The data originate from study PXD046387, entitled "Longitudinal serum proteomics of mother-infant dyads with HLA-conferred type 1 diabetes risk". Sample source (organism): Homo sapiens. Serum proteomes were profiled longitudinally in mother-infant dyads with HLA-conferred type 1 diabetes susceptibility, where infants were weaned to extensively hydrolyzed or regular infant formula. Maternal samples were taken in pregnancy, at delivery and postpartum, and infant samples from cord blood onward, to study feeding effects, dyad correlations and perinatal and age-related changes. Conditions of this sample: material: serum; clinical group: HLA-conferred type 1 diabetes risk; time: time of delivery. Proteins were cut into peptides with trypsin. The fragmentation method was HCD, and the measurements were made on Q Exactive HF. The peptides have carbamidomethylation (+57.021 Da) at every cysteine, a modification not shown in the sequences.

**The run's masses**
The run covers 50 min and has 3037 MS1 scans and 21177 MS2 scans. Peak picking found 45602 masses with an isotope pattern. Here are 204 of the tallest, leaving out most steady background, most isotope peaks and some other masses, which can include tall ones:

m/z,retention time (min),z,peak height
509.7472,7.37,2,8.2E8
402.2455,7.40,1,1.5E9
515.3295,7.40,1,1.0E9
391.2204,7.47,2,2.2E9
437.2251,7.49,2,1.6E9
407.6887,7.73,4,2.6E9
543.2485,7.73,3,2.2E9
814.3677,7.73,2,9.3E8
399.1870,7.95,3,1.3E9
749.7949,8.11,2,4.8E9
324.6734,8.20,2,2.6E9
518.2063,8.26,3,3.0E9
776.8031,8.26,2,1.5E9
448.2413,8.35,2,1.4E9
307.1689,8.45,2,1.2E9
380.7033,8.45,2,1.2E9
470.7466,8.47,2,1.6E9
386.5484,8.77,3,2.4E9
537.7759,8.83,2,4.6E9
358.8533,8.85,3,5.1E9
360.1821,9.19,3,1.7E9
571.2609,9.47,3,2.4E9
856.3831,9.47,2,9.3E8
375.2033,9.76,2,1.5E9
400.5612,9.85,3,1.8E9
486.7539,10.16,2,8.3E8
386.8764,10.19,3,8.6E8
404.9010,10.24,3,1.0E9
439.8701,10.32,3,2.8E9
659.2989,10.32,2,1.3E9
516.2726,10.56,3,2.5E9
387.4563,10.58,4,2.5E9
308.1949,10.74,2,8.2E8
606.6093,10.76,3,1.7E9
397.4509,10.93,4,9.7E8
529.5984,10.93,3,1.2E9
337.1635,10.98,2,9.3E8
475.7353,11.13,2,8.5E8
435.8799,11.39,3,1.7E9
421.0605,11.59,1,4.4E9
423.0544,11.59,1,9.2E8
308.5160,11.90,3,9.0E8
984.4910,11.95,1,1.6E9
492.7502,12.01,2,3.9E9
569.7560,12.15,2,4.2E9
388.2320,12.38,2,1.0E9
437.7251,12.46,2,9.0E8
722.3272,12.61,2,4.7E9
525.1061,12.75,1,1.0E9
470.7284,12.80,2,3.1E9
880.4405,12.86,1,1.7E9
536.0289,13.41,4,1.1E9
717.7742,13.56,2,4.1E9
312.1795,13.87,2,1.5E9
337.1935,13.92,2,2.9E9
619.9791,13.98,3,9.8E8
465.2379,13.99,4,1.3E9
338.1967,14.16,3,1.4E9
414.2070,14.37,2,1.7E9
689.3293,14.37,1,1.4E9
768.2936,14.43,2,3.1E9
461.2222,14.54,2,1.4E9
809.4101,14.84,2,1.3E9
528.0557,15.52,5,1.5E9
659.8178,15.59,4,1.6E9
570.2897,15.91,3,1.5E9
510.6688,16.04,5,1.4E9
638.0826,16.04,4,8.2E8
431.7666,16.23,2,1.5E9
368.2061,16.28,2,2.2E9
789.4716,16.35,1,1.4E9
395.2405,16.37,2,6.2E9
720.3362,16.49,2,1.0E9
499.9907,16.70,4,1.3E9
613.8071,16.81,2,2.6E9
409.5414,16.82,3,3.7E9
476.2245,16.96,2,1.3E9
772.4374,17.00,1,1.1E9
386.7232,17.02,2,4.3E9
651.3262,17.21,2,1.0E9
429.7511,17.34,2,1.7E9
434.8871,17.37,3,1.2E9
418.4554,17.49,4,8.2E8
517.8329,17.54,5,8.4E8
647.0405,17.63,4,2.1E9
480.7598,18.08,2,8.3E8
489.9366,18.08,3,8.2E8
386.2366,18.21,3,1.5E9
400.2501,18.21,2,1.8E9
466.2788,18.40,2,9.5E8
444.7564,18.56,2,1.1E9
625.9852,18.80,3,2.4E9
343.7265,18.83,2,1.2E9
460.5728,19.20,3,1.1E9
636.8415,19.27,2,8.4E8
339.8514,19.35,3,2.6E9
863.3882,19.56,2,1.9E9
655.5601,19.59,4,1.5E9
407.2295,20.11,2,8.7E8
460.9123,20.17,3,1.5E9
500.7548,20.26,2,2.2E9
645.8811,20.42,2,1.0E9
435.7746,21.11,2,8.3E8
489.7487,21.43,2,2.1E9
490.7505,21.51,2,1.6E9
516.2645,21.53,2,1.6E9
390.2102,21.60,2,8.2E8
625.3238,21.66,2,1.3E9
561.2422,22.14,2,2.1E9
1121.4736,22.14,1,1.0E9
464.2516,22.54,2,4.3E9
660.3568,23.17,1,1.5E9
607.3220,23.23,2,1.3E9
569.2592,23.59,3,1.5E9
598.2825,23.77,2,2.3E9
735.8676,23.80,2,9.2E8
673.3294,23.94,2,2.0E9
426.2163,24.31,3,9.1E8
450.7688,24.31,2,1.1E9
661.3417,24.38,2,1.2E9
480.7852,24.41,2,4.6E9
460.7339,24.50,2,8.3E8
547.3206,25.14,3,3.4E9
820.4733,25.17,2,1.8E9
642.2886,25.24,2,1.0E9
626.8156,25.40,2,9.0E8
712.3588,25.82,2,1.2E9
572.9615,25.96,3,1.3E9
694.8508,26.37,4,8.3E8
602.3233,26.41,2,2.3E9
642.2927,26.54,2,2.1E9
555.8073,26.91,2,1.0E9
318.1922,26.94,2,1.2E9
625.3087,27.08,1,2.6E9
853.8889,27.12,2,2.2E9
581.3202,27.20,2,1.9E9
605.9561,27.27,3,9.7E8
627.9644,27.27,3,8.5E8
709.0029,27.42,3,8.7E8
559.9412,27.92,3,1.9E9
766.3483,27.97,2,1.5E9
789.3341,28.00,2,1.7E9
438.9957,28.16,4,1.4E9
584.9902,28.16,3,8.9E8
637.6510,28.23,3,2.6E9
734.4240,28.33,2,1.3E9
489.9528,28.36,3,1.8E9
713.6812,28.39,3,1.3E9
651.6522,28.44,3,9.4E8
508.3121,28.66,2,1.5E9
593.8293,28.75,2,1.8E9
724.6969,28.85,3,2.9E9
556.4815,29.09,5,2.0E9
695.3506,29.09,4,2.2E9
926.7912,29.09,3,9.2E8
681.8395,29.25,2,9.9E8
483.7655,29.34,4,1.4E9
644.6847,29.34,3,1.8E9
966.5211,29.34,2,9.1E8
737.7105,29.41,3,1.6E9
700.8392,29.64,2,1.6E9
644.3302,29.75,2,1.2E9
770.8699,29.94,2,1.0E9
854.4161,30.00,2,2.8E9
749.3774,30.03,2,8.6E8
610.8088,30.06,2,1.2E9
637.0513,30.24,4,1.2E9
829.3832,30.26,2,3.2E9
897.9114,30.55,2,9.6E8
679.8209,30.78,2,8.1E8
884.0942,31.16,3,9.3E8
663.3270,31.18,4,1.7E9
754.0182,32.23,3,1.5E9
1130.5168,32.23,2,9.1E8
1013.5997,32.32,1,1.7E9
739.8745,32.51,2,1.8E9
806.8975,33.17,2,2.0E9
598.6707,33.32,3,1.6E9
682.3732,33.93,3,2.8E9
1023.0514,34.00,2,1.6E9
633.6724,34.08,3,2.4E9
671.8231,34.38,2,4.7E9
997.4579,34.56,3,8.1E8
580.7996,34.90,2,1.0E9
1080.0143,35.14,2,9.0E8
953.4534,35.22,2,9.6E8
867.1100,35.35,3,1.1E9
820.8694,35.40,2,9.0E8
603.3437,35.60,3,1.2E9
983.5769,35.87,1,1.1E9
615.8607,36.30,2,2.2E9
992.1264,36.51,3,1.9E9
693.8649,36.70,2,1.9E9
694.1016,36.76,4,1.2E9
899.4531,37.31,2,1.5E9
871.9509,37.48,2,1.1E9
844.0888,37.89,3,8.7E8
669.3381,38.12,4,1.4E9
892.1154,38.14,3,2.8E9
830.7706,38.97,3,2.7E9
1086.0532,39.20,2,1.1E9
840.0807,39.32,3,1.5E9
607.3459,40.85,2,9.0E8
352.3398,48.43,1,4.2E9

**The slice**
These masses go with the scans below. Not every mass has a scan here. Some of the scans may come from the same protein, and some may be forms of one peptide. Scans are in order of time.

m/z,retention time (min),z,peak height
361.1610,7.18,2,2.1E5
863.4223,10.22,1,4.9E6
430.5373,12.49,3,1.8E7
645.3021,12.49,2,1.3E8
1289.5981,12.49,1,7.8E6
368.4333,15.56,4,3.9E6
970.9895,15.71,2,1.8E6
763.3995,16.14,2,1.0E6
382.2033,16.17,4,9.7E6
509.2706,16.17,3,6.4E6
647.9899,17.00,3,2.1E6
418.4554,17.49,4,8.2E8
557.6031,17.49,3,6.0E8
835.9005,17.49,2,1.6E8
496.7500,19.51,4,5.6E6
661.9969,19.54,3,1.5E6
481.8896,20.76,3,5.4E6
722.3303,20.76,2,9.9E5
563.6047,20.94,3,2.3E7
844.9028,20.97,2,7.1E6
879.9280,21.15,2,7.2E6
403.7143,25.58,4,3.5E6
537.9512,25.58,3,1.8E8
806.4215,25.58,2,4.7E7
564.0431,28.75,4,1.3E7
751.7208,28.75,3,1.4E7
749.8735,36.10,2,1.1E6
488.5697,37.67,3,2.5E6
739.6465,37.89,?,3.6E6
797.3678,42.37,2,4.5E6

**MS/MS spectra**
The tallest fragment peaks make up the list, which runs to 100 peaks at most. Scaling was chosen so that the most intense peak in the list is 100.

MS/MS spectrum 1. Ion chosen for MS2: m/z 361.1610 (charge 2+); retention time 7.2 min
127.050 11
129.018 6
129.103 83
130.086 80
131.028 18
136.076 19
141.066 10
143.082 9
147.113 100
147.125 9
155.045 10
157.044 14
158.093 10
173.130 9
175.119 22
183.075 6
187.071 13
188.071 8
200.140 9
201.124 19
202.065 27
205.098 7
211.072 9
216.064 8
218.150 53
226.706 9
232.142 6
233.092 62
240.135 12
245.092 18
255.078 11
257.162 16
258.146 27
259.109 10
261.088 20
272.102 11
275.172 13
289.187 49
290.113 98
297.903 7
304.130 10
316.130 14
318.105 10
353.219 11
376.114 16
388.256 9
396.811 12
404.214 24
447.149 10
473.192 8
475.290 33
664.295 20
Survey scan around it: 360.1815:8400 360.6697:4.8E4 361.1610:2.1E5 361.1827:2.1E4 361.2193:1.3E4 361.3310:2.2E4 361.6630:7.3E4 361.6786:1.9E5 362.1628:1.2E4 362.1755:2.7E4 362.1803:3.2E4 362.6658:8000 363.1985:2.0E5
Proposed sequence: GN[Ammonia-loss]YDAAK, 70%
Source protein: Serum amyloid A-2 protein (SAA2, P0DJI9) (or a close relative), if the peptide is right
Peak assignments:
147.113,y1
290.113,a3
129.103,y1-H2O
130.086,y1-NH3
233.092,internal N[Ammonia-loss]Y-CO
218.150,y2
289.187,y3
404.214,y4
261.088,internal N[Ammonia-loss]Y
664.295,y6
136.076,imm Y
201.124,y2-NH3
376.114,internal N[Ammonia-loss]YD
187.071,internal DA
127.050,a2
155.045,b2
318.105,b3
447.149,internal N[Ammonia-loss]YDA
143.082,internal AA
200.140,y2-H2O

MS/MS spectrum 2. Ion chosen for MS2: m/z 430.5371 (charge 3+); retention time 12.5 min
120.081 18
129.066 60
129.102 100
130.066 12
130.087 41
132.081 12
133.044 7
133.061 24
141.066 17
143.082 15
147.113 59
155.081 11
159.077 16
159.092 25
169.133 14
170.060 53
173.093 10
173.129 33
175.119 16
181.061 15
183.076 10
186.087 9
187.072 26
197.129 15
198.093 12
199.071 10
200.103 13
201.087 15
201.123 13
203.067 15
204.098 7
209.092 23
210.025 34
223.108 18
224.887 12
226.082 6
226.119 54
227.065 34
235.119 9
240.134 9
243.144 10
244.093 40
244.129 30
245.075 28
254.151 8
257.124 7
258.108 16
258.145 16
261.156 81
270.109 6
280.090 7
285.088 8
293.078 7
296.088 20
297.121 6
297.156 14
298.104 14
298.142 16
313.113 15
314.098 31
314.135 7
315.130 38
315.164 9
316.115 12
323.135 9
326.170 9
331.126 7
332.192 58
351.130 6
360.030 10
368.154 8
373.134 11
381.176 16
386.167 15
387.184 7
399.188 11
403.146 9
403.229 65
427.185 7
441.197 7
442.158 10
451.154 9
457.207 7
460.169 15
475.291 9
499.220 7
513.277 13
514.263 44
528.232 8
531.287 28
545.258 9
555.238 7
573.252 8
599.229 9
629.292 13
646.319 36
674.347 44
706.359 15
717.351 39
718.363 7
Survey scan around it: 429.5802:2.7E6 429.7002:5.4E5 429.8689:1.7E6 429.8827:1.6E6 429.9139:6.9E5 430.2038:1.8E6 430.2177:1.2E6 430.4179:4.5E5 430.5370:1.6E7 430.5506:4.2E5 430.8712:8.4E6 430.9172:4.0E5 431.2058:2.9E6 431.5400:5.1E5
Proposed sequence: GAEDSLADQAANK, 99%
Source protein: Serum amyloid A-2 protein (SAA2, P0DJI9)
Peak assignments:
129.102,y1-H2O
261.156,y2
403.229,y4
129.066,b2
147.113,y1
332.192,y3
514.263,y5-NH3
130.087,y1-NH3
717.351,y7
315.130,internal ADQ
646.319,y6
244.129,y2-NH3
531.287,y5
258.108,b3
460.169,b5
386.167,internal ADQA
298.104,internal AED-H2O
629.292,y6-NH3
316.115,internal AED
373.134,b4
442.158,b5-H2O
243.144,y2-H2O
545.258,a6
315.164,y3-NH3
403.146,internal AEDS
573.252,b6
387.184,internal DSLA
555.238,b6-H2O
257.124,internal AAN

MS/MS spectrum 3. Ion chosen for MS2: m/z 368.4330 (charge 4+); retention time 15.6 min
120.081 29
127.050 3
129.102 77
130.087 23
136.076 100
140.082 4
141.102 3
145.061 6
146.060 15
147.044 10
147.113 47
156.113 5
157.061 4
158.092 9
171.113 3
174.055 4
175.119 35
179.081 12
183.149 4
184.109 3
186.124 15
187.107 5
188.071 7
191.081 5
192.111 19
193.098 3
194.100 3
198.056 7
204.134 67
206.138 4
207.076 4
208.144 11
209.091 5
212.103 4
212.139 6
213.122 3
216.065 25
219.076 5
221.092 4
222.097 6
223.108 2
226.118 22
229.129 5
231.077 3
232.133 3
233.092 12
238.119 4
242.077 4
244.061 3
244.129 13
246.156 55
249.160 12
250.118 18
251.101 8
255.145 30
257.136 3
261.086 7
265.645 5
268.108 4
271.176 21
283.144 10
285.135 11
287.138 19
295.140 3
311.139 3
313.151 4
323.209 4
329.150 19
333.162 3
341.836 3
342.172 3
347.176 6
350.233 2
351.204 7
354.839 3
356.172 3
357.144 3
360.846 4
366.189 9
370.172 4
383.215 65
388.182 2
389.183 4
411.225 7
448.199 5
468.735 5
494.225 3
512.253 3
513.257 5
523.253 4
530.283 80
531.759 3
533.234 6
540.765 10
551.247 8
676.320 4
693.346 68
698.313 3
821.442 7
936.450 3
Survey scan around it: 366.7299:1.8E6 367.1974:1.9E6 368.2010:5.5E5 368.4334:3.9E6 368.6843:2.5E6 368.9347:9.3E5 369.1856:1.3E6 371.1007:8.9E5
Proposed sequence: NYIGSDKYFHAR, 99%
Source protein: Serum amyloid A-2 protein (SAA2, P0DJI9) (or a close relative)
Peak assignments:
136.076,imm Y
530.283,y4
693.346,y5
383.215,y3
246.156,y2
175.119,y1
120.081,imm F
192.111,y3++
250.118,a2
244.129,internal DK
285.135,internal FH
540.765,y9++
283.144,internal YF-CO
366.189,y3-NH3
158.092,y1-NH3
821.442,y6
411.225,y6++
261.086,b2-NH3
347.176,y5++
145.061,internal GS
513.257,y4-NH3
468.735,y7++
265.645,y4++
448.199,internal YFH
229.129,y2-NH3
676.320,y5-NH3
360.846,y9+++
531.759,y9-H2O++
494.225,internal SDKY
171.113,internal IG
311.139,internal YF
342.172,y8+++ isotope
356.172,internal FHA
512.253,y8++
127.050,internal GS-H2O
341.836,y8+++
388.182,internal GSDK

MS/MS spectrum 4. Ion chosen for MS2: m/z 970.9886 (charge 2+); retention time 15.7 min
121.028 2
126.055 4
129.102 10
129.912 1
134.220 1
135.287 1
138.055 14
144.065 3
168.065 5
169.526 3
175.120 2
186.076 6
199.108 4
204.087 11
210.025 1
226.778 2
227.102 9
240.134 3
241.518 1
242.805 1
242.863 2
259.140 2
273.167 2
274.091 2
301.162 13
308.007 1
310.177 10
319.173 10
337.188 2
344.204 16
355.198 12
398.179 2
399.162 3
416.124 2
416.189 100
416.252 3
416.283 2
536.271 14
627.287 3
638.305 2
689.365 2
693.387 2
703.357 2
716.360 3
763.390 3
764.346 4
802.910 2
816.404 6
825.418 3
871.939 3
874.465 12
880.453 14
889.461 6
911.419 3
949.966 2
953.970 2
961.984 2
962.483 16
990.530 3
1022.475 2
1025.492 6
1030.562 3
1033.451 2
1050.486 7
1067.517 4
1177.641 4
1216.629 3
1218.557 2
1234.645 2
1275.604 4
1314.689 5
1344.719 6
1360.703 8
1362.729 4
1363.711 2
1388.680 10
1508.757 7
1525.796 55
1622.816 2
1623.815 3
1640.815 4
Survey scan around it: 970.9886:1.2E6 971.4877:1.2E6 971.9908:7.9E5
Proposed sequence: SGRDPNHFRPAGLPEKY, 99%
Source protein: Serum amyloid A-2 protein (SAA2, P0DJI9)
Peak assignments:
416.189,b4
1525.796,y13
962.483,p-NH3++
536.271,y4
880.453,b16++
301.162,b3
874.465,y8
355.198,internal PEK
1388.680,b13-NH3
310.177,y2
227.102,internal PE
1508.757,y13-NH3
1050.486,b9-NH3
816.404,b15++
1314.689,y11
1177.641,y10
1067.517,b9
199.108,internal PE-CO
1640.815,y14
764.346,b7
1275.604,b12-NH3
1623.815,y14-NH3
627.287,b6
911.419,b8
1030.562,y9
399.162,b4-NH3
871.939,b16-NH3++
763.390,y13++
337.188,internal PEK-H2O
273.167,a3
961.984,p-H2O++
1218.557,b11-NH3
703.357,b13++
1622.816,y14-H2O
398.179,b4-H2O
638.305,b12-NH3++

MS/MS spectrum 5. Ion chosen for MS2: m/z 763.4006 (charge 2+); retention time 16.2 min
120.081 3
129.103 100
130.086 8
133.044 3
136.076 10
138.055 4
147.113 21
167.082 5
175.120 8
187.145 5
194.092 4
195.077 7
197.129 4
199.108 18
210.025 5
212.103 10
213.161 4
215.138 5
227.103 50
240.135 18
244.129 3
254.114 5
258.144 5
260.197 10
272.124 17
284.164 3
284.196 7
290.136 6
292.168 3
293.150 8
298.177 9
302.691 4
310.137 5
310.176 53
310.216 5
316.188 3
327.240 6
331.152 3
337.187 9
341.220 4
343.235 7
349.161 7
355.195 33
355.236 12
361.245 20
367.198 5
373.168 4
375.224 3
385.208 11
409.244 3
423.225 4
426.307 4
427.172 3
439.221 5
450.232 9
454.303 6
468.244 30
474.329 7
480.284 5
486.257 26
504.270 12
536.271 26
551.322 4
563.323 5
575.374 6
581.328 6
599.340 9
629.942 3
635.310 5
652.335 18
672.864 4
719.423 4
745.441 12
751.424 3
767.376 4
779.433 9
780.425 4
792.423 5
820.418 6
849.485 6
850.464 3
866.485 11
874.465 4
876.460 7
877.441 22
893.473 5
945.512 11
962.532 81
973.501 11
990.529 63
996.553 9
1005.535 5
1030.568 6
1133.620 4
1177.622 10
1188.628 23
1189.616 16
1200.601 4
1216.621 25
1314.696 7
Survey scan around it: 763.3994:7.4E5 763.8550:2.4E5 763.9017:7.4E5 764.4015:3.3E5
Against scan 4, this peptide measures about 415.18 Da lighter. Recurring here: that scan's y2, y4, y8, y9 and y11. Shifted by that mass, divided by the ion's charge: that scan's b7 to 349.161 (b3 here), b9 to 652.335 (b5 here), b16++ to 672.864 (b12++ here).
Proposed sequence: PNHFRPAGLPEKY, 99%
Source protein: Serum amyloid A-2 protein (SAA2, P0DJI9) (or a close relative)
Peak assignments:
962.532,a9
990.529,b9
310.176,y2
355.195,internal PEK
536.271,y4
1216.621,b11
1188.628,a11
877.441,b8
652.335,b5
973.501,b9-NH3
212.103,b2
136.076,imm Y
337.187,internal PEK-H2O
293.150,y2-NH3
349.161,b3
1314.696,y11
195.077,b2-NH3
1030.568,y9
820.418,b7
792.423,a7
635.310,b5-NH3
439.221,y3
874.465,y8
672.864,b12++
194.092,b2-H2O
120.081,imm F
292.168,y2-H2O
331.152,b3-H2O

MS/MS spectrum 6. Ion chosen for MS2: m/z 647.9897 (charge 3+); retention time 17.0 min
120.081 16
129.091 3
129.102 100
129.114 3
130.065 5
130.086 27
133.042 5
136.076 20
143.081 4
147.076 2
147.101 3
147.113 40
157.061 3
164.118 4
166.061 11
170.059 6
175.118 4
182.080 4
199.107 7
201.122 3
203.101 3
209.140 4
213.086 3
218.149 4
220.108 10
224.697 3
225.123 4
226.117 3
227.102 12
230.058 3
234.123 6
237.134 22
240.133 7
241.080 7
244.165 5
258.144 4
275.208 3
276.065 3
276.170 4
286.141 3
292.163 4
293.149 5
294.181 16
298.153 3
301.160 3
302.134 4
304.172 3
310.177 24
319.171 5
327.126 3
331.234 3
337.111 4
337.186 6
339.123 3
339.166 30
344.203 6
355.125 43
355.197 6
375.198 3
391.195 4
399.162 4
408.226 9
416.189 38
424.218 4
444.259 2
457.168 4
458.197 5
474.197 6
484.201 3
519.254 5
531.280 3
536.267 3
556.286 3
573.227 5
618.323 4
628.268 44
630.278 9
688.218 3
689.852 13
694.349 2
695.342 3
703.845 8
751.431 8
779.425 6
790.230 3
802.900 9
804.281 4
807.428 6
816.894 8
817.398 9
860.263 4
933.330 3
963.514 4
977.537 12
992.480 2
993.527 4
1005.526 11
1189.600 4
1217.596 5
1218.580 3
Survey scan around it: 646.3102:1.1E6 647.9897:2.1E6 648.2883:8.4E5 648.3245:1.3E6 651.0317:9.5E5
Compared with scan 4, this peptide measures about 0.98 Da heavier. Recurring here: that scan's b3, b4, y2 and y4. Moved by the same mass, divided by the ion's charge: scan 4's b6 to 628.268, b13++ to 703.845, b15++ to 816.894.
Proposed sequence: SGRDPN[Deamidated]HFRPAGLPEKY, 70%
Source protein: Serum amyloid A-2 protein (SAA2, P0DJI9), if the peptide is right
Peak assignments:
628.268,b6
416.189,b4
310.177,y2
136.076,imm Y
120.081,imm F
817.398,b15++ isotope
703.845,b13++
816.894,b15++
355.197,internal PEK
337.186,internal PEK-H2O
293.149,y2-NH3
292.163,y2-H2O
182.080,y1
399.162,b4-NH3
129.114,imm R
536.267,y4
301.160,b3
695.342,b13-NH3++
1218.580,b11-H2O
226.117,internal PAG
147.076,y2-NH3++

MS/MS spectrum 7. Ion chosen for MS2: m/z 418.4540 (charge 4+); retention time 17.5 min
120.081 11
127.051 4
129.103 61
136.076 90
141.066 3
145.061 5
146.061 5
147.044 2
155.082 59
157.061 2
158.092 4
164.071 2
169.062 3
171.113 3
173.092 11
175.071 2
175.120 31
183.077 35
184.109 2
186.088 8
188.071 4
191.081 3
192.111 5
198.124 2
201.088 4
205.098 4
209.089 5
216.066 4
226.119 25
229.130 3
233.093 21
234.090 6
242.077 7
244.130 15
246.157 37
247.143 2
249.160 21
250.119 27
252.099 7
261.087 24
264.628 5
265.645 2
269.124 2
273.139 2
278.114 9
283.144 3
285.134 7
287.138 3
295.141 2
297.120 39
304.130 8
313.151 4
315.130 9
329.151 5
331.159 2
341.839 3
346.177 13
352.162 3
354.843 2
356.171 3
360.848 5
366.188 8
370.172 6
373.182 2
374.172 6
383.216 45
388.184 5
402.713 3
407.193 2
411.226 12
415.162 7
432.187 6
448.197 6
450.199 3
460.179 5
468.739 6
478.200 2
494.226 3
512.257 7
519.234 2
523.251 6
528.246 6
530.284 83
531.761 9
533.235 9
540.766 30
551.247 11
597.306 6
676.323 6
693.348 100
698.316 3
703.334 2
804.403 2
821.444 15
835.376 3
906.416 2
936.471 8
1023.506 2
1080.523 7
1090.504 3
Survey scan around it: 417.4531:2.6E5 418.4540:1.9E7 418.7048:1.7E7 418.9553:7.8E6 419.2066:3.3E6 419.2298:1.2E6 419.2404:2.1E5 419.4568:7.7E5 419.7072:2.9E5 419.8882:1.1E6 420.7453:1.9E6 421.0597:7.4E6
Against scan 3, this peptide measures about 200.08 Da heavier. Shared peaks include that scan's y5, y6, y6++, y7++, y8++, y8+++, y9++ and y9+++.
Proposed sequence: EANYIGSDKYFHAR, 99%
Source protein: Serum amyloid A-2 protein (SAA2, P0DJI9) (or a close relative)
Peak assignments:
693.348,y5
136.076,imm Y
530.284,y4
383.216,y3
297.120,b3-H2O
246.157,y2
183.077,b2-H2O
175.120,y1
540.766,y9++
250.119,internal NY-CO
244.130,internal DK
821.444,y6
411.226,y6++
120.081,imm F
173.092,a2
315.130,b3
531.761,y9-H2O++
278.114,internal NY
366.188,y3-NH3
936.471,y7
186.088,internal AN
512.257,y8++
285.134,internal FH
1080.523,y9
676.323,y5-NH3
468.739,y7++
597.306,y10++
448.197,internal YFH
460.179,b4-H2O
388.184,internal GSDK
192.111,y3++
360.848,y9+++
145.061,internal GS
127.051,internal GS-H2O
158.092,y1-NH3
201.088,b2
402.713,y6-NH3++
341.839,y8+++
229.130,y2-NH3
171.113,internal IG
356.171,internal FHA
287.138,a3
494.226,internal SDKY
407.193,internal DKY
519.234,internal YFHA
1023.506,y8
265.645,y4++

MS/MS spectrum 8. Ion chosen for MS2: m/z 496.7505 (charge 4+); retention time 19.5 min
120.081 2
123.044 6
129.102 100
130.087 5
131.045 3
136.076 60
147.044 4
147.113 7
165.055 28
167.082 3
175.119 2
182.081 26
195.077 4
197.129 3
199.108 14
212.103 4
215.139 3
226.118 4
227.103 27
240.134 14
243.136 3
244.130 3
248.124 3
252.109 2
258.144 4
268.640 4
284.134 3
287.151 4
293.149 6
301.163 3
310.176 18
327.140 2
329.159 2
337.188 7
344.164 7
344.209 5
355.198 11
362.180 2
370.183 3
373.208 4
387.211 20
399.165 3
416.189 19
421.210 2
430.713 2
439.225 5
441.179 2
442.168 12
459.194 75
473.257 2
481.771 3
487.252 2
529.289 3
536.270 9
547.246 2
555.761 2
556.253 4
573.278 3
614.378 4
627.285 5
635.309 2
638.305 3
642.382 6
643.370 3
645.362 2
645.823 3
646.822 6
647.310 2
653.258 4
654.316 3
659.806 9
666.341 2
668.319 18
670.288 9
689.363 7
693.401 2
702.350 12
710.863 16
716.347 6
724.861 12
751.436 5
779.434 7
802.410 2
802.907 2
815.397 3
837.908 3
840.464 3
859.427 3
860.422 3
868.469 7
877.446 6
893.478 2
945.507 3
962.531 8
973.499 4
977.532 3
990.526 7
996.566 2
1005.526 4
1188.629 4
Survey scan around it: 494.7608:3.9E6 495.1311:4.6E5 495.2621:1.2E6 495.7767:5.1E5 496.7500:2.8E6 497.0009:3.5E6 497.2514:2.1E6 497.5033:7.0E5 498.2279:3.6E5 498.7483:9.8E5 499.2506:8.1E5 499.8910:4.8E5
Compared with scan 4, this peptide measures about 43.01 Da heavier. Recurring here: scan 4's y2 and y4. Moved by the same mass, divided by the ion's charge: scan 4's b3 to 344.164, b4 to 459.194, b6 to 670.288, b13++ to 724.861, b15++ to 837.908.
Proposed sequence: [Carbamyl]-SGRDPNHFRPAGLPEKY, 80%
Source protein: Serum amyloid A-2 protein (SAA2, P0DJI9), if the peptide is right
Peak assignments:
459.194,b4
136.076,imm Y
182.081,y1
668.319,b12++
310.176,y2
724.861,b13++
442.168,b4-NH3
355.198,internal PEK
536.270,y4
670.288,b6
659.806,b12-NH3++
344.164,b3
337.188,internal PEK-H2O
716.347,b13-NH3++
293.149,y2-NH3
439.225,y3
653.258,b6-NH3
226.118,internal PAG
556.253,b5
268.640,y4++
837.908,b15++
131.045,b1
547.246,b9-NH3++
120.081,imm F
329.159,internal GRD
327.140,b3-NH3
421.210,y3-H2O
555.761,b9++
441.179,b4-H2O

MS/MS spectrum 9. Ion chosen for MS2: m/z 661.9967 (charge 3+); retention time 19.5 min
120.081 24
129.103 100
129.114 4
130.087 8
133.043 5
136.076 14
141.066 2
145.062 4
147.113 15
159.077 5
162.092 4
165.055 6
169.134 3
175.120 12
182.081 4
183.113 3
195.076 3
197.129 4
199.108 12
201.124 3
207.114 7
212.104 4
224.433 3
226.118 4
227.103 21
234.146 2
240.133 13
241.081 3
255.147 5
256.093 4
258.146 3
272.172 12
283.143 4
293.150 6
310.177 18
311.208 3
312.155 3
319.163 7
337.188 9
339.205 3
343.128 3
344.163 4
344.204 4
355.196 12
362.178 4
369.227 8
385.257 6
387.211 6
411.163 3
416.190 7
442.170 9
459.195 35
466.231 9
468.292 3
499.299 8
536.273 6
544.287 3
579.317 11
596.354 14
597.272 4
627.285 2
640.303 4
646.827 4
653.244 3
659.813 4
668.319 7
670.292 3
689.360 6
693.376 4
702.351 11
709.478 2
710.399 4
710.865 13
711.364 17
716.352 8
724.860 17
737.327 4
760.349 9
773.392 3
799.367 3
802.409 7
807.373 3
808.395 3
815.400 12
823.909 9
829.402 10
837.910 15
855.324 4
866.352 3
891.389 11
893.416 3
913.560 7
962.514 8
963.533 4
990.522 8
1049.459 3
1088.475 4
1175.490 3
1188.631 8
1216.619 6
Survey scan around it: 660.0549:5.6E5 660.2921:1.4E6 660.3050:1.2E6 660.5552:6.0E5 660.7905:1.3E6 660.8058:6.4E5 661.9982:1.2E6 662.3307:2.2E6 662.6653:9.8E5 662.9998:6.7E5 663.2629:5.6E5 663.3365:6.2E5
Compared with scan 4, the neutral mass is about 43.01 Da heavier. Recurring here: that scan's y2 and y4. Moved by the same mass, divided by the ion's charge: scan 4's b4 to 459.195, b6 to 670.292, b13++ to 724.860, b15++ to 837.910.
Proposed sequence: [Carbamyl]-SGRDPNHFRPAGLPEKY, 75%
Source protein: Serum amyloid A-2 protein (SAA2, P0DJI9), if the peptide is right
Peak assignments:
459.195,b4
120.081,imm F
310.177,y2
724.860,b13++
837.910,b15++
136.076,imm Y
355.196,internal PEK
829.402,b15-NH3++
442.170,b4-NH3
337.188,internal PEK-H2O
716.352,b13-NH3++
668.319,b12++
536.273,y4
293.150,y2-NH3
182.081,y1
129.114,imm R
226.118,internal PAG
659.813,b12-NH3++
339.205,internal PAGL
670.292,b6
773.392,b14++

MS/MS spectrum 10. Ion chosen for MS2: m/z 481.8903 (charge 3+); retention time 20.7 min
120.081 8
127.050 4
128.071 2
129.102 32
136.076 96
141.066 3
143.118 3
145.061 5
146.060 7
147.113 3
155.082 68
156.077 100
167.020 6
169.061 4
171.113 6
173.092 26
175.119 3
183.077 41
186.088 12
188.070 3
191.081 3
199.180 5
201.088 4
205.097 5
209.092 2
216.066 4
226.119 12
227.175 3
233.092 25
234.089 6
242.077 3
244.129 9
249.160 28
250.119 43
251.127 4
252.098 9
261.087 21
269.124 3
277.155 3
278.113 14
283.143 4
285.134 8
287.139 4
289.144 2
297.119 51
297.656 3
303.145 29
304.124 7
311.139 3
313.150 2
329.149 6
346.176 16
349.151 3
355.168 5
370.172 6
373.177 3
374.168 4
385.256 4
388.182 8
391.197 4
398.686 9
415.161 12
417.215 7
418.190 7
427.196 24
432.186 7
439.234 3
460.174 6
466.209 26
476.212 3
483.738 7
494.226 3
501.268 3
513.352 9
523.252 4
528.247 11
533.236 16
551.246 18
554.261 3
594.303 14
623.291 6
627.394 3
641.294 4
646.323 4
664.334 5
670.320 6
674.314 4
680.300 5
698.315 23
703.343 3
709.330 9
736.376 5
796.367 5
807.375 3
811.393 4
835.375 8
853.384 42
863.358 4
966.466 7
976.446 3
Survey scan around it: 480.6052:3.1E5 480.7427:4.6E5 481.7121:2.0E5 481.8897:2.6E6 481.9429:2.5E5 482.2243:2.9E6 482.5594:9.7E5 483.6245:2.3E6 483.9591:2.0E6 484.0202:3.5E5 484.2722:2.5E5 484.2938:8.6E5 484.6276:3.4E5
Compared with scan 7, this peptide measures about 227.14 Da lighter. Shared peaks include that scan's b2. Moved by the same mass, divided by the ion's charge: scan 7's y3 to 156.077 (y1 here), y4 to 303.145 (y2 here), y5 to 466.209 (y3 here), y6 to 594.303 (y4 here), y6++ to 297.656 (y4++ here).
Proposed sequence: EANYIGSDKYFH, 99%
Source protein: Serum amyloid A-2 protein (SAA2, P0DJI9) (or a close relative)
Peak assignments:
156.077,y1
136.076,imm Y
297.119,b3-H2O
250.119,internal NY-CO
853.384,y7
183.077,b2-H2O
303.145,y2
249.160,internal YI-CO
173.092,a2
466.209,y3
427.196,y7++
278.113,internal NY
594.303,y4
186.088,internal AN
244.129,internal DK
398.686,y6++
709.330,y5
388.182,internal GSDK
120.081,imm F
285.134,y2-H2O
835.375,y7-H2O
418.190,y7-H2O++
483.738,y8++
966.466,y8
171.113,internal IG
796.367,y6
145.061,internal GS
355.168,y5++
201.088,b2
391.197,internal NYI
283.143,internal YF-CO
127.050,internal GS-H2O
277.155,internal YI
439.234,internal KYF
554.261,internal DKYF
349.151,internal ANY
476.212,p-NH3+++
297.656,y4++
311.139,internal YF
494.226,internal SDKY
143.118,internal IG-CO
289.144,y4-NH3++

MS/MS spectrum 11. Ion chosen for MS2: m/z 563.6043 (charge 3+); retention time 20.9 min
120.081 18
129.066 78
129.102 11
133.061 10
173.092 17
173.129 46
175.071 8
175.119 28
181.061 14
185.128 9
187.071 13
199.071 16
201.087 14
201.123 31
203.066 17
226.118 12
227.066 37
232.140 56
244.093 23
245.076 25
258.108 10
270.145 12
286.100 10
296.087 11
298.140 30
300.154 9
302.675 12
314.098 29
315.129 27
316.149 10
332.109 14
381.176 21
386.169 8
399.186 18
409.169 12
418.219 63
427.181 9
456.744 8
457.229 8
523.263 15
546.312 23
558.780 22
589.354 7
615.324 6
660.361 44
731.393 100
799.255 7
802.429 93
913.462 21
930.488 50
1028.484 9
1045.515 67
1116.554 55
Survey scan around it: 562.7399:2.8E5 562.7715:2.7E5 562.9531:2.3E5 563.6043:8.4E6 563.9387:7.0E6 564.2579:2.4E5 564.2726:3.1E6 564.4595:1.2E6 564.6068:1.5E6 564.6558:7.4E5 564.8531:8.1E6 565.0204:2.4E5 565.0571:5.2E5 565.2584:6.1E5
Against scan 2, this peptide measures about 399.20 Da heavier. The peaks in common include that scan's b2 and b3. Shifted by that mass: that scan's y1 to 546.312 (y4 here), y2 to 660.361 (y5 here), y3 to 731.393 (y6 here), y4 to 802.429 (y7 here), y5 to 930.488 (y8 here).
Proposed sequence: GAEDSLADQAANKWGR, 99%
Source protein: Serum amyloid A-2 protein (SAA2, P0DJI9)
Peak assignments:
731.393,y6
802.429,y7
129.066,b2
1045.515,y9
418.219,y3
232.140,y2
1116.554,y10
930.488,y8
173.129,internal SL-CO
660.361,y5
227.066,internal ED-H2O
201.123,internal SL
298.140,internal DSL-H2O
314.098,internal EDS-H2O
175.119,y1
315.129,internal ADQ
245.076,internal ED
244.093,internal DQ
546.312,y4
558.780,y10++
913.462,y8-NH3
203.066,internal DS
173.092,internal AE-CO
523.263,y9++
201.087,internal AE
332.109,internal EDS
187.071,internal AD
258.108,b3
316.149,internal DSL
1028.484,y9-NH3
300.154,internal LAD
185.128,internal LA
386.169,internal ADQA
175.071,internal DS-CO
615.324,y11++

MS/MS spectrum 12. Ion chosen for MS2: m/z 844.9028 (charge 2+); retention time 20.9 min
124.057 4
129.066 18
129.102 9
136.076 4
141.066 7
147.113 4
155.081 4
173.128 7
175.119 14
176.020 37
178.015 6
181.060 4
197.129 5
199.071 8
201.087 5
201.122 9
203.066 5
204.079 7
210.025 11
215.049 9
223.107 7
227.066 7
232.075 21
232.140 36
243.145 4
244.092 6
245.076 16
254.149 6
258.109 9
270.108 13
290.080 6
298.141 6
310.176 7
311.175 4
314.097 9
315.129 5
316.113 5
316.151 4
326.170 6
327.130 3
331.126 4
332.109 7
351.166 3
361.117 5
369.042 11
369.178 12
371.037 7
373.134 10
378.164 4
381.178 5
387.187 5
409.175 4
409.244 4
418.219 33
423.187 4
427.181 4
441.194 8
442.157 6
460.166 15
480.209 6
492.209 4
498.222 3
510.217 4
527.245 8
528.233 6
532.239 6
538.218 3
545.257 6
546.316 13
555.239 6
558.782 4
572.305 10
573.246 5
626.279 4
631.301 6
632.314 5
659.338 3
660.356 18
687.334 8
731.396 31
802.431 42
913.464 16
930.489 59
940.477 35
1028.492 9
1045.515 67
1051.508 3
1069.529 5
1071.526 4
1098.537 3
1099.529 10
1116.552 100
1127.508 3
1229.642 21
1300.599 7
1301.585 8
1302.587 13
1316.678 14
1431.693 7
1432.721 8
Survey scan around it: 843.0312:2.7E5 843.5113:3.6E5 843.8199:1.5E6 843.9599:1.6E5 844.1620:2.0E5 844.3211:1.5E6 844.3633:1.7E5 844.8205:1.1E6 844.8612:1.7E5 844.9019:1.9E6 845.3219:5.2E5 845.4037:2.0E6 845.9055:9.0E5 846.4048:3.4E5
Same neutral mass as scan 11, at another charge and at about the same time. Recurring here: scan 11's y4, y5, y6, y7, y8, y9, y10 and y10++.
Proposed sequence: GAEDSLADQAANKWGR, 99%
Source protein: Serum amyloid A-2 protein (SAA2, P0DJI9)
Peak assignments:
1116.552,y10
1045.515,y9
930.489,y8
802.431,y7
232.140,y2
418.219,y3
731.396,y6
1229.642,y11
129.066,b2
660.356,y5
245.076,internal ED
913.464,y8-NH3
460.166,b5
175.119,y1
1316.678,y12
546.316,y4
1099.529,y10-NH3
373.134,b4
201.122,internal SL
314.097,internal EDS-H2O
1028.492,y9-NH3
258.109,b3
1431.693,y13
332.109,internal EDS
227.066,internal ED-H2O
173.128,internal SL-CO
555.239,b6-H2O
545.257,a6
442.157,b5-H2O
244.092,internal DQ
298.141,internal DSL-H2O
203.066,internal DS
315.129,internal ADQ
573.246,b6
316.113,internal AED
201.087,internal AE
387.187,internal DSLA
316.151,internal DSL
626.279,b7-H2O
243.145,internal NK
558.782,y10++
1098.537,y10-H2O

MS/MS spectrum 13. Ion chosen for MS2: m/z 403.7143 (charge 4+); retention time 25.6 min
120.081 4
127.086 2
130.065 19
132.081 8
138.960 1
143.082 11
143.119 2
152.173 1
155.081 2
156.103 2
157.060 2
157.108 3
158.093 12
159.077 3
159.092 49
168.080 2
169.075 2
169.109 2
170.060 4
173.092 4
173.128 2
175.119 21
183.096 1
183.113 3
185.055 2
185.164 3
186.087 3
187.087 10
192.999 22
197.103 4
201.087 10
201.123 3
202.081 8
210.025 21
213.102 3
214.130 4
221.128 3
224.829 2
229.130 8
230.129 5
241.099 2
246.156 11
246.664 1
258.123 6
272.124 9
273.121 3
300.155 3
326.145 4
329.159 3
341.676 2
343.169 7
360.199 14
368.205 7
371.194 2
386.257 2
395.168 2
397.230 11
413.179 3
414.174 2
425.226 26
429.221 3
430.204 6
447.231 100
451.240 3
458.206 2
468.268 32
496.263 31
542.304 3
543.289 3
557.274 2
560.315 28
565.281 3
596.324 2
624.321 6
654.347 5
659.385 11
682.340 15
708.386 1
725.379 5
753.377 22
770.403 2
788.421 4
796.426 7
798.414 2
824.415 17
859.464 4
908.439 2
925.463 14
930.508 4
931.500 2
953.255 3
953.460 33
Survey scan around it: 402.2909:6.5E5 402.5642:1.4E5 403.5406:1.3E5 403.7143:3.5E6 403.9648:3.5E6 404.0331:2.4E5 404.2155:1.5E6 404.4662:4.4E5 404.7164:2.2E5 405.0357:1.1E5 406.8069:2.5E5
Proposed sequence: RGPGGAWAAEVISNAR, 99%
Source protein: Serum amyloid A-2 protein (SAA2, P0DJI9)
Peak assignments:
447.231,y4
159.092,imm W
953.460,b10
468.268,a6
496.263,b6
560.315,y5
425.226,b5
753.377,b8
175.119,y1
824.415,b9
682.340,b7
925.463,a10
360.199,y3
158.093,y1-NH3
397.230,a5
143.082,internal AA
659.385,y6
246.156,y2
201.087,internal AE
272.124,internal AAE
229.130,y2-NH3
202.081,internal SN
368.205,b4
796.426,a9
343.169,y3-NH3
430.204,y4-NH3
258.123,internal AW
230.129,internal AW-CO
654.347,a7
859.464,y8
214.130,b2
788.421,y7
197.103,b2-NH3
173.092,internal AE-CO
930.508,y9
273.121,internal SNA
157.108,y1-H2O
429.221,y4-H2O
542.304,y5-H2O
329.159,internal AWA
201.123,internal IS
300.155,internal AEV
183.113,internal IS-H2O
543.289,y5-NH3
186.087,internal NA
155.081,internal GP
371.194,internal AAEV
458.206,internal WAAE
173.128,internal IS-CO
341.676,b7++
127.086,internal GP-CO

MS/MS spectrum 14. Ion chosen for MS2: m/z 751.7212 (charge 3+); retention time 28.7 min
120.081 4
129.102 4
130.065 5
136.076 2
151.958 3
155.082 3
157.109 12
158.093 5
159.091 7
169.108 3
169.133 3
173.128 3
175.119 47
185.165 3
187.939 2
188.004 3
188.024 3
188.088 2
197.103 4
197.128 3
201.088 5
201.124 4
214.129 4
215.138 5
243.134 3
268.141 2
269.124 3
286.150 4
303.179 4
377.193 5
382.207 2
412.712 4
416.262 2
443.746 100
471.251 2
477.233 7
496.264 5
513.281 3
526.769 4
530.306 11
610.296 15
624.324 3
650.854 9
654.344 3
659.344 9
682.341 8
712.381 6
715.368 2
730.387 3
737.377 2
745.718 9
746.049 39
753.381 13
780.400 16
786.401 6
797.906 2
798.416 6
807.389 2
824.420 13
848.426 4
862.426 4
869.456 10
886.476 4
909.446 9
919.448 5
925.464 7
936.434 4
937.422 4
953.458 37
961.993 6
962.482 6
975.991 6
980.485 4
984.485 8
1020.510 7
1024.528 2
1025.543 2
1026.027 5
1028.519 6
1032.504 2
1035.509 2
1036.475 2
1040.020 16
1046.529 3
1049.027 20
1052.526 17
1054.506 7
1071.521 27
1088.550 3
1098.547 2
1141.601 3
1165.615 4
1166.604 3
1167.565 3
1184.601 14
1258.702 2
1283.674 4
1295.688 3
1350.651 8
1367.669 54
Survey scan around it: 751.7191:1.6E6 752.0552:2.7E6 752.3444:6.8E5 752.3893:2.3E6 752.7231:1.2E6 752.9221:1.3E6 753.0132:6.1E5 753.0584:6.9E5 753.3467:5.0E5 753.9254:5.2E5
Compared with scan 13, the neutral mass is about 641.31 Da heavier. Recurring here: that scan's b2, b6, b7, b8, b9, b10 and y1. Shifted by that mass: scan 13's y4 to 1088.550 (y9 here).
Proposed sequence: RGPGGAWAAEVISN[Deamidated]ARENIQR, 99%
Source protein: Serum amyloid A-2 protein (SAA2, P0DJI9)
Peak assignments:
443.746,y7++
1367.669,b14
175.119,y1
746.049,p-NH3+++
953.458,b10
1071.521,y9-NH3
1049.027,y20++
1052.526,b11
1040.020,b20++
1184.601,y10-NH3
753.381,b8
824.420,b9
157.109,y1-H2O
530.306,y4
869.456,y7-NH3
745.718,p-H2O+++
650.854,y11++
659.344,y5
1350.651,b14-NH3
682.341,b7
984.485,y8-NH3
477.233,b10++
925.464,a10
159.091,imm W
1020.510,y19++
798.416,y6-NH3
975.991,b19++
786.401,y14++
201.088,internal AE
158.093,y1-NH3
919.448,b18++
496.264,b6
377.193,b8++
197.103,b2-NH3
1283.674,y11-NH3
286.150,y2-NH3
1165.615,b12
201.124,internal IS
412.712,b9++
303.179,y2
862.426,b17++
886.476,y7
526.769,b11++
936.434,b10-NH3
214.129,b2
1088.550,y9
513.281,y4-NH3
269.124,internal GPGG
173.128,internal IS-CO
654.344,a7
155.082,internal GP
797.906,b16++
416.262,y3
1035.509,b11-NH3
807.389,b9-NH3
1024.528,a11
715.368,y12++

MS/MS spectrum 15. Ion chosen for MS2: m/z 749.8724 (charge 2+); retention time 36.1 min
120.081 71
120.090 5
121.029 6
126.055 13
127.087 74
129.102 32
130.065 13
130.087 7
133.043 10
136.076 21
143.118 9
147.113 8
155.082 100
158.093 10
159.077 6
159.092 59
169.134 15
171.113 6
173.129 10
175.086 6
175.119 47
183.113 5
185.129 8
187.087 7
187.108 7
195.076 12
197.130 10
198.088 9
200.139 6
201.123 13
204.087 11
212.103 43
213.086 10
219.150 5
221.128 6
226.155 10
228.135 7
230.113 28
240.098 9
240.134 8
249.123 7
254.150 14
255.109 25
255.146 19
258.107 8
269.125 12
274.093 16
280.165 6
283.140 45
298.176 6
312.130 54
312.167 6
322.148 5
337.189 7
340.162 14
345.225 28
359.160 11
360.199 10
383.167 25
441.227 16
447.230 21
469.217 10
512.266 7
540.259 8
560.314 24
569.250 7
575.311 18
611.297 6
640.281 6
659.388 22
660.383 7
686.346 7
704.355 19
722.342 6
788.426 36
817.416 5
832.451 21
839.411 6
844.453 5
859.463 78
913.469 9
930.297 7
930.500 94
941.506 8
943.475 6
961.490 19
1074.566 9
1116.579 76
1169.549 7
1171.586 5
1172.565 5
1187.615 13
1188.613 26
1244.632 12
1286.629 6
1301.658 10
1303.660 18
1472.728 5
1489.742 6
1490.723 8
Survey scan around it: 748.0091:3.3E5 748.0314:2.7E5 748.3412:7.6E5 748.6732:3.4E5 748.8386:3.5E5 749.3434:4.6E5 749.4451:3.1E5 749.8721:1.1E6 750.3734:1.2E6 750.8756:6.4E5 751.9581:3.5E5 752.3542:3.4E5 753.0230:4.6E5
Against scan 13, this peptide measures about 113.10 Da lighter. Recurring here: that scan's y1, y3, y4, y5, y6, y7, y8 and y9. Moved by the same mass: that scan's b4 to 255.109 (b3 here), b5 to 312.130 (b4 here), b6 to 383.167 (b5 here), b7 to 569.250 (b6 here), b8 to 640.281 (b7 here).
Proposed sequence: [Carbamyl]-GPGGAWAAEVISNAR, 90%
Source protein: Serum amyloid A-2 protein (SAA2, P0DJI9)
Peak assignments:
930.500,y9
859.463,y8
1116.579,y10
159.092,imm W
312.130,b4
175.119,y1
283.140,internal PGGA
212.103,internal PGG
788.426,y7
255.109,b3
383.167,b5
560.314,y5
659.388,y6
447.230,y4
1187.615,y11
1244.632,y12
1301.658,y13
360.199,y3
469.217,internal PGGAW
158.093,y1-NH3
913.469,y9-NH3
198.088,b2
540.259,internal PGGAWA
569.250,b6
640.281,b7

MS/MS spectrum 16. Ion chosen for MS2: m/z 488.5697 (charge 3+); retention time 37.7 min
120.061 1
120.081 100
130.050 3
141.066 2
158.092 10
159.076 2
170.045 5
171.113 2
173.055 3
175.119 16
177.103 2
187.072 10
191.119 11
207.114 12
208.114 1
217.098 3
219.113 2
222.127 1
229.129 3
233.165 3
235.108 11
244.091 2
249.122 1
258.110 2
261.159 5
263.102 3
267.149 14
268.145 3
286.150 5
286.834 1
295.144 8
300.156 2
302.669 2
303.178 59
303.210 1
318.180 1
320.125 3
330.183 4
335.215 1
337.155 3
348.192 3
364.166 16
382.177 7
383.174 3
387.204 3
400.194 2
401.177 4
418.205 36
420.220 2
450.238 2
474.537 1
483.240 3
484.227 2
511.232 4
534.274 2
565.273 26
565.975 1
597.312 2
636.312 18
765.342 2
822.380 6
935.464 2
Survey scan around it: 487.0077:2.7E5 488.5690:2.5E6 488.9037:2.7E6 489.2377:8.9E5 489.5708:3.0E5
Proposed sequence: FFSFLGEAFDGAR, 99%
Source protein: Serum amyloid A-2 protein (SAA2, P0DJI9) (or a close relative)
Peak assignments:
120.081,imm F
303.178,y3
418.205,y4
565.273,y5
636.312,y6
175.119,y1
364.166,b3-H2O
267.149,a2
207.114,internal FS-CO
235.108,internal FS
191.119,internal AF-CO
187.072,internal GE
158.092,y1-NH3
295.144,b2
382.177,b3
822.380,y8
286.150,y3-NH3
261.159,internal FL
401.177,y4-NH3
330.183,internal SFL-H2O
511.232,b4-H2O
263.102,internal FD
320.125,internal FDG
233.165,internal FL-CO
173.055,internal DG
229.129,y2-NH3
348.192,internal SFL
217.098,internal FS-H2O
171.113,internal LG
219.113,internal AF
400.194,y4-H2O
244.091,internal DGA
159.076,internal GE-CO
300.156,internal LGE
258.110,internal GEA
935.464,y9
318.180,internal FLG

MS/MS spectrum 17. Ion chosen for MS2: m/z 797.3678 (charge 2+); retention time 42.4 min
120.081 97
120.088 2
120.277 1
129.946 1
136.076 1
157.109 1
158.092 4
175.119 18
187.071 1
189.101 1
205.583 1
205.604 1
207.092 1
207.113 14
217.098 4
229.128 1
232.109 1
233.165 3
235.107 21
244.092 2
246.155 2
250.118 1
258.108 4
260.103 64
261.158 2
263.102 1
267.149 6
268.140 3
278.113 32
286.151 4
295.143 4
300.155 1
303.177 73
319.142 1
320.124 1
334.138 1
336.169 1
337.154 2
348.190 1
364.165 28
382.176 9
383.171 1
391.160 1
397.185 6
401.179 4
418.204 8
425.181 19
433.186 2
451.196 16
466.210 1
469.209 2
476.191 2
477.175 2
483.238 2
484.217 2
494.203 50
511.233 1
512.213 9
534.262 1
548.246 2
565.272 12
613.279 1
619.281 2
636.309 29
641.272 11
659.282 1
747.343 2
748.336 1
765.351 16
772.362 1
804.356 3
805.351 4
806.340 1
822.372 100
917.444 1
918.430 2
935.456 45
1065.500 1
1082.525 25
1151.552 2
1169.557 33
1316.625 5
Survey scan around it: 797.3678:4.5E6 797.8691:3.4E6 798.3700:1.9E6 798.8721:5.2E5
Compared with scan 16, the neutral mass is about 130.03 Da heavier. Shared peaks include scan 16's y1, y3, y4, y5, y6, y8 and y9. Moved by the same mass: scan 16's b2 to 425.181 (b3 here), b3 to 512.213 (b4 here).
Proposed sequence: [Carbamyl]-SFFSFLGEAFDGAR, 90%
Source protein: Serum amyloid A-2 protein (SAA2, P0DJI9) (or a close relative)
Peak assignments:
822.372,y8
120.081,imm F
303.177,y3
260.103,b2-H2O
494.203,b4-H2O
935.456,y9
1169.557,y11
278.113,b2
636.309,y6
364.165,internal FFS-H2O
1082.525,y10
235.107,internal FS
425.181,b3
175.119,y1
765.351,y7
207.113,internal FS-CO
565.272,y5
641.272,b5-H2O
512.213,b4
382.176,internal FFS
418.204,y4
397.185,a3
267.149,internal FF-CO
1316.625,y12
158.092,y1-NH3
401.179,y4-NH3
805.351,y8-NH3
258.108,internal GEA
217.098,internal FS-H2O
286.151,y3-NH3
295.143,internal FF
804.356,y8-H2O
233.165,internal FL-CO
548.246,y5-NH3
246.155,y2
261.158,internal FL
1151.552,y11-H2O
619.281,y6-NH3
747.343,y7-H2O
918.430,y9-NH3
484.217,a4
244.092,internal DGA
187.071,internal GE
391.160,internal AFDG
348.190,internal SFL
250.118,a2
334.138,internal AFD
917.444,y9-H2O
229.128,y2-NH3
772.362,b6
300.155,internal LGE
157.109,y1-H2O
320.124,internal FDG
659.282,b5
1065.500,y10-NH3
263.102,internal FD

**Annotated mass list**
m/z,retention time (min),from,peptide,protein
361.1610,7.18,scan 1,GN[Ammonia-loss]YDAAK (uncertain),"SAA2 (or a close relative), if the peptide is right"
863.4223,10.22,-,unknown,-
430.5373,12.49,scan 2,GAEDSLADQAANK,SAA2
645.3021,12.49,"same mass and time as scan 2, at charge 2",GAEDSLADQAANK,SAA2
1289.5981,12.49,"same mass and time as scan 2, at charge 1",GAEDSLADQAANK,SAA2
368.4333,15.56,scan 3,NYIGSDKYFHAR,SAA2 (or a close relative)
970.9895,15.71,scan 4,SGRDPNHFRPAGLPEKY,SAA2
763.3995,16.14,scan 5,PNHFRPAGLPEKY,SAA2 (or a close relative)
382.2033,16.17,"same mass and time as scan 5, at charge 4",PNHFRPAGLPEKY,SAA2 (or a close relative)
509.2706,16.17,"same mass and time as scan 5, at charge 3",PNHFRPAGLPEKY,SAA2 (or a close relative)
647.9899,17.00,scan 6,SGRDPN[Deamidated]HFRPAGLPEKY (uncertain),"SAA2, if the peptide is right"
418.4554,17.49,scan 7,EANYIGSDKYFHAR,SAA2 (or a close relative)
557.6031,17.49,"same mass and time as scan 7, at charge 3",EANYIGSDKYFHAR,SAA2 (or a close relative)
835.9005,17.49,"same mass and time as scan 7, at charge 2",EANYIGSDKYFHAR,SAA2 (or a close relative)
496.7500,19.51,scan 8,[Carbamyl]-SGRDPNHFRPAGLPEKY (uncertain),"SAA2, if the peptide is right"
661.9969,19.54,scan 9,[Carbamyl]-SGRDPNHFRPAGLPEKY (uncertain),"SAA2, if the peptide is right"
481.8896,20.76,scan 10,EANYIGSDKYFH,SAA2 (or a close relative)
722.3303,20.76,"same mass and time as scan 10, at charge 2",EANYIGSDKYFH,SAA2 (or a close relative)
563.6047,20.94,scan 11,GAEDSLADQAANKWGR,SAA2
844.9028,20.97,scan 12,GAEDSLADQAANKWGR,SAA2
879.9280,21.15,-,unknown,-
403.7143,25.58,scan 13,RGPGGAWAAEVISNAR,SAA2
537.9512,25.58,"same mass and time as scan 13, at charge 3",RGPGGAWAAEVISNAR,SAA2
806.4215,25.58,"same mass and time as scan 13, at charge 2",RGPGGAWAAEVISNAR,SAA2
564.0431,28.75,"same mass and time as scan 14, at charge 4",RGPGGAWAAEVISN[Deamidated]ARENIQR,SAA2
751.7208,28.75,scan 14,RGPGGAWAAEVISN[Deamidated]ARENIQR,SAA2
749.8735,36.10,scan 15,[Carbamyl]-GPGGAWAAEVISNAR,SAA2
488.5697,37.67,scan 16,FFSFLGEAFDGAR,SAA2 (or a close relative)
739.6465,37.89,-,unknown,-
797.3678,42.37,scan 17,[Carbamyl]-SFFSFLGEAFDGAR,SAA2 (or a close relative)

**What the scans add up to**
- Scans 2, 3, 4, 5, 7, 10, 11, 12, 13, 14, 15, 16 and 17: 12 peptides of Serum amyloid A-2 protein (SAA2, P0DJI9). These scans cover residues 20-33, 44-57, 65-85 and 90-122 of its 122 residues. 6 of the peptides could also come from a close relative. Scans 1, 6, 8 and 9 may belong here too.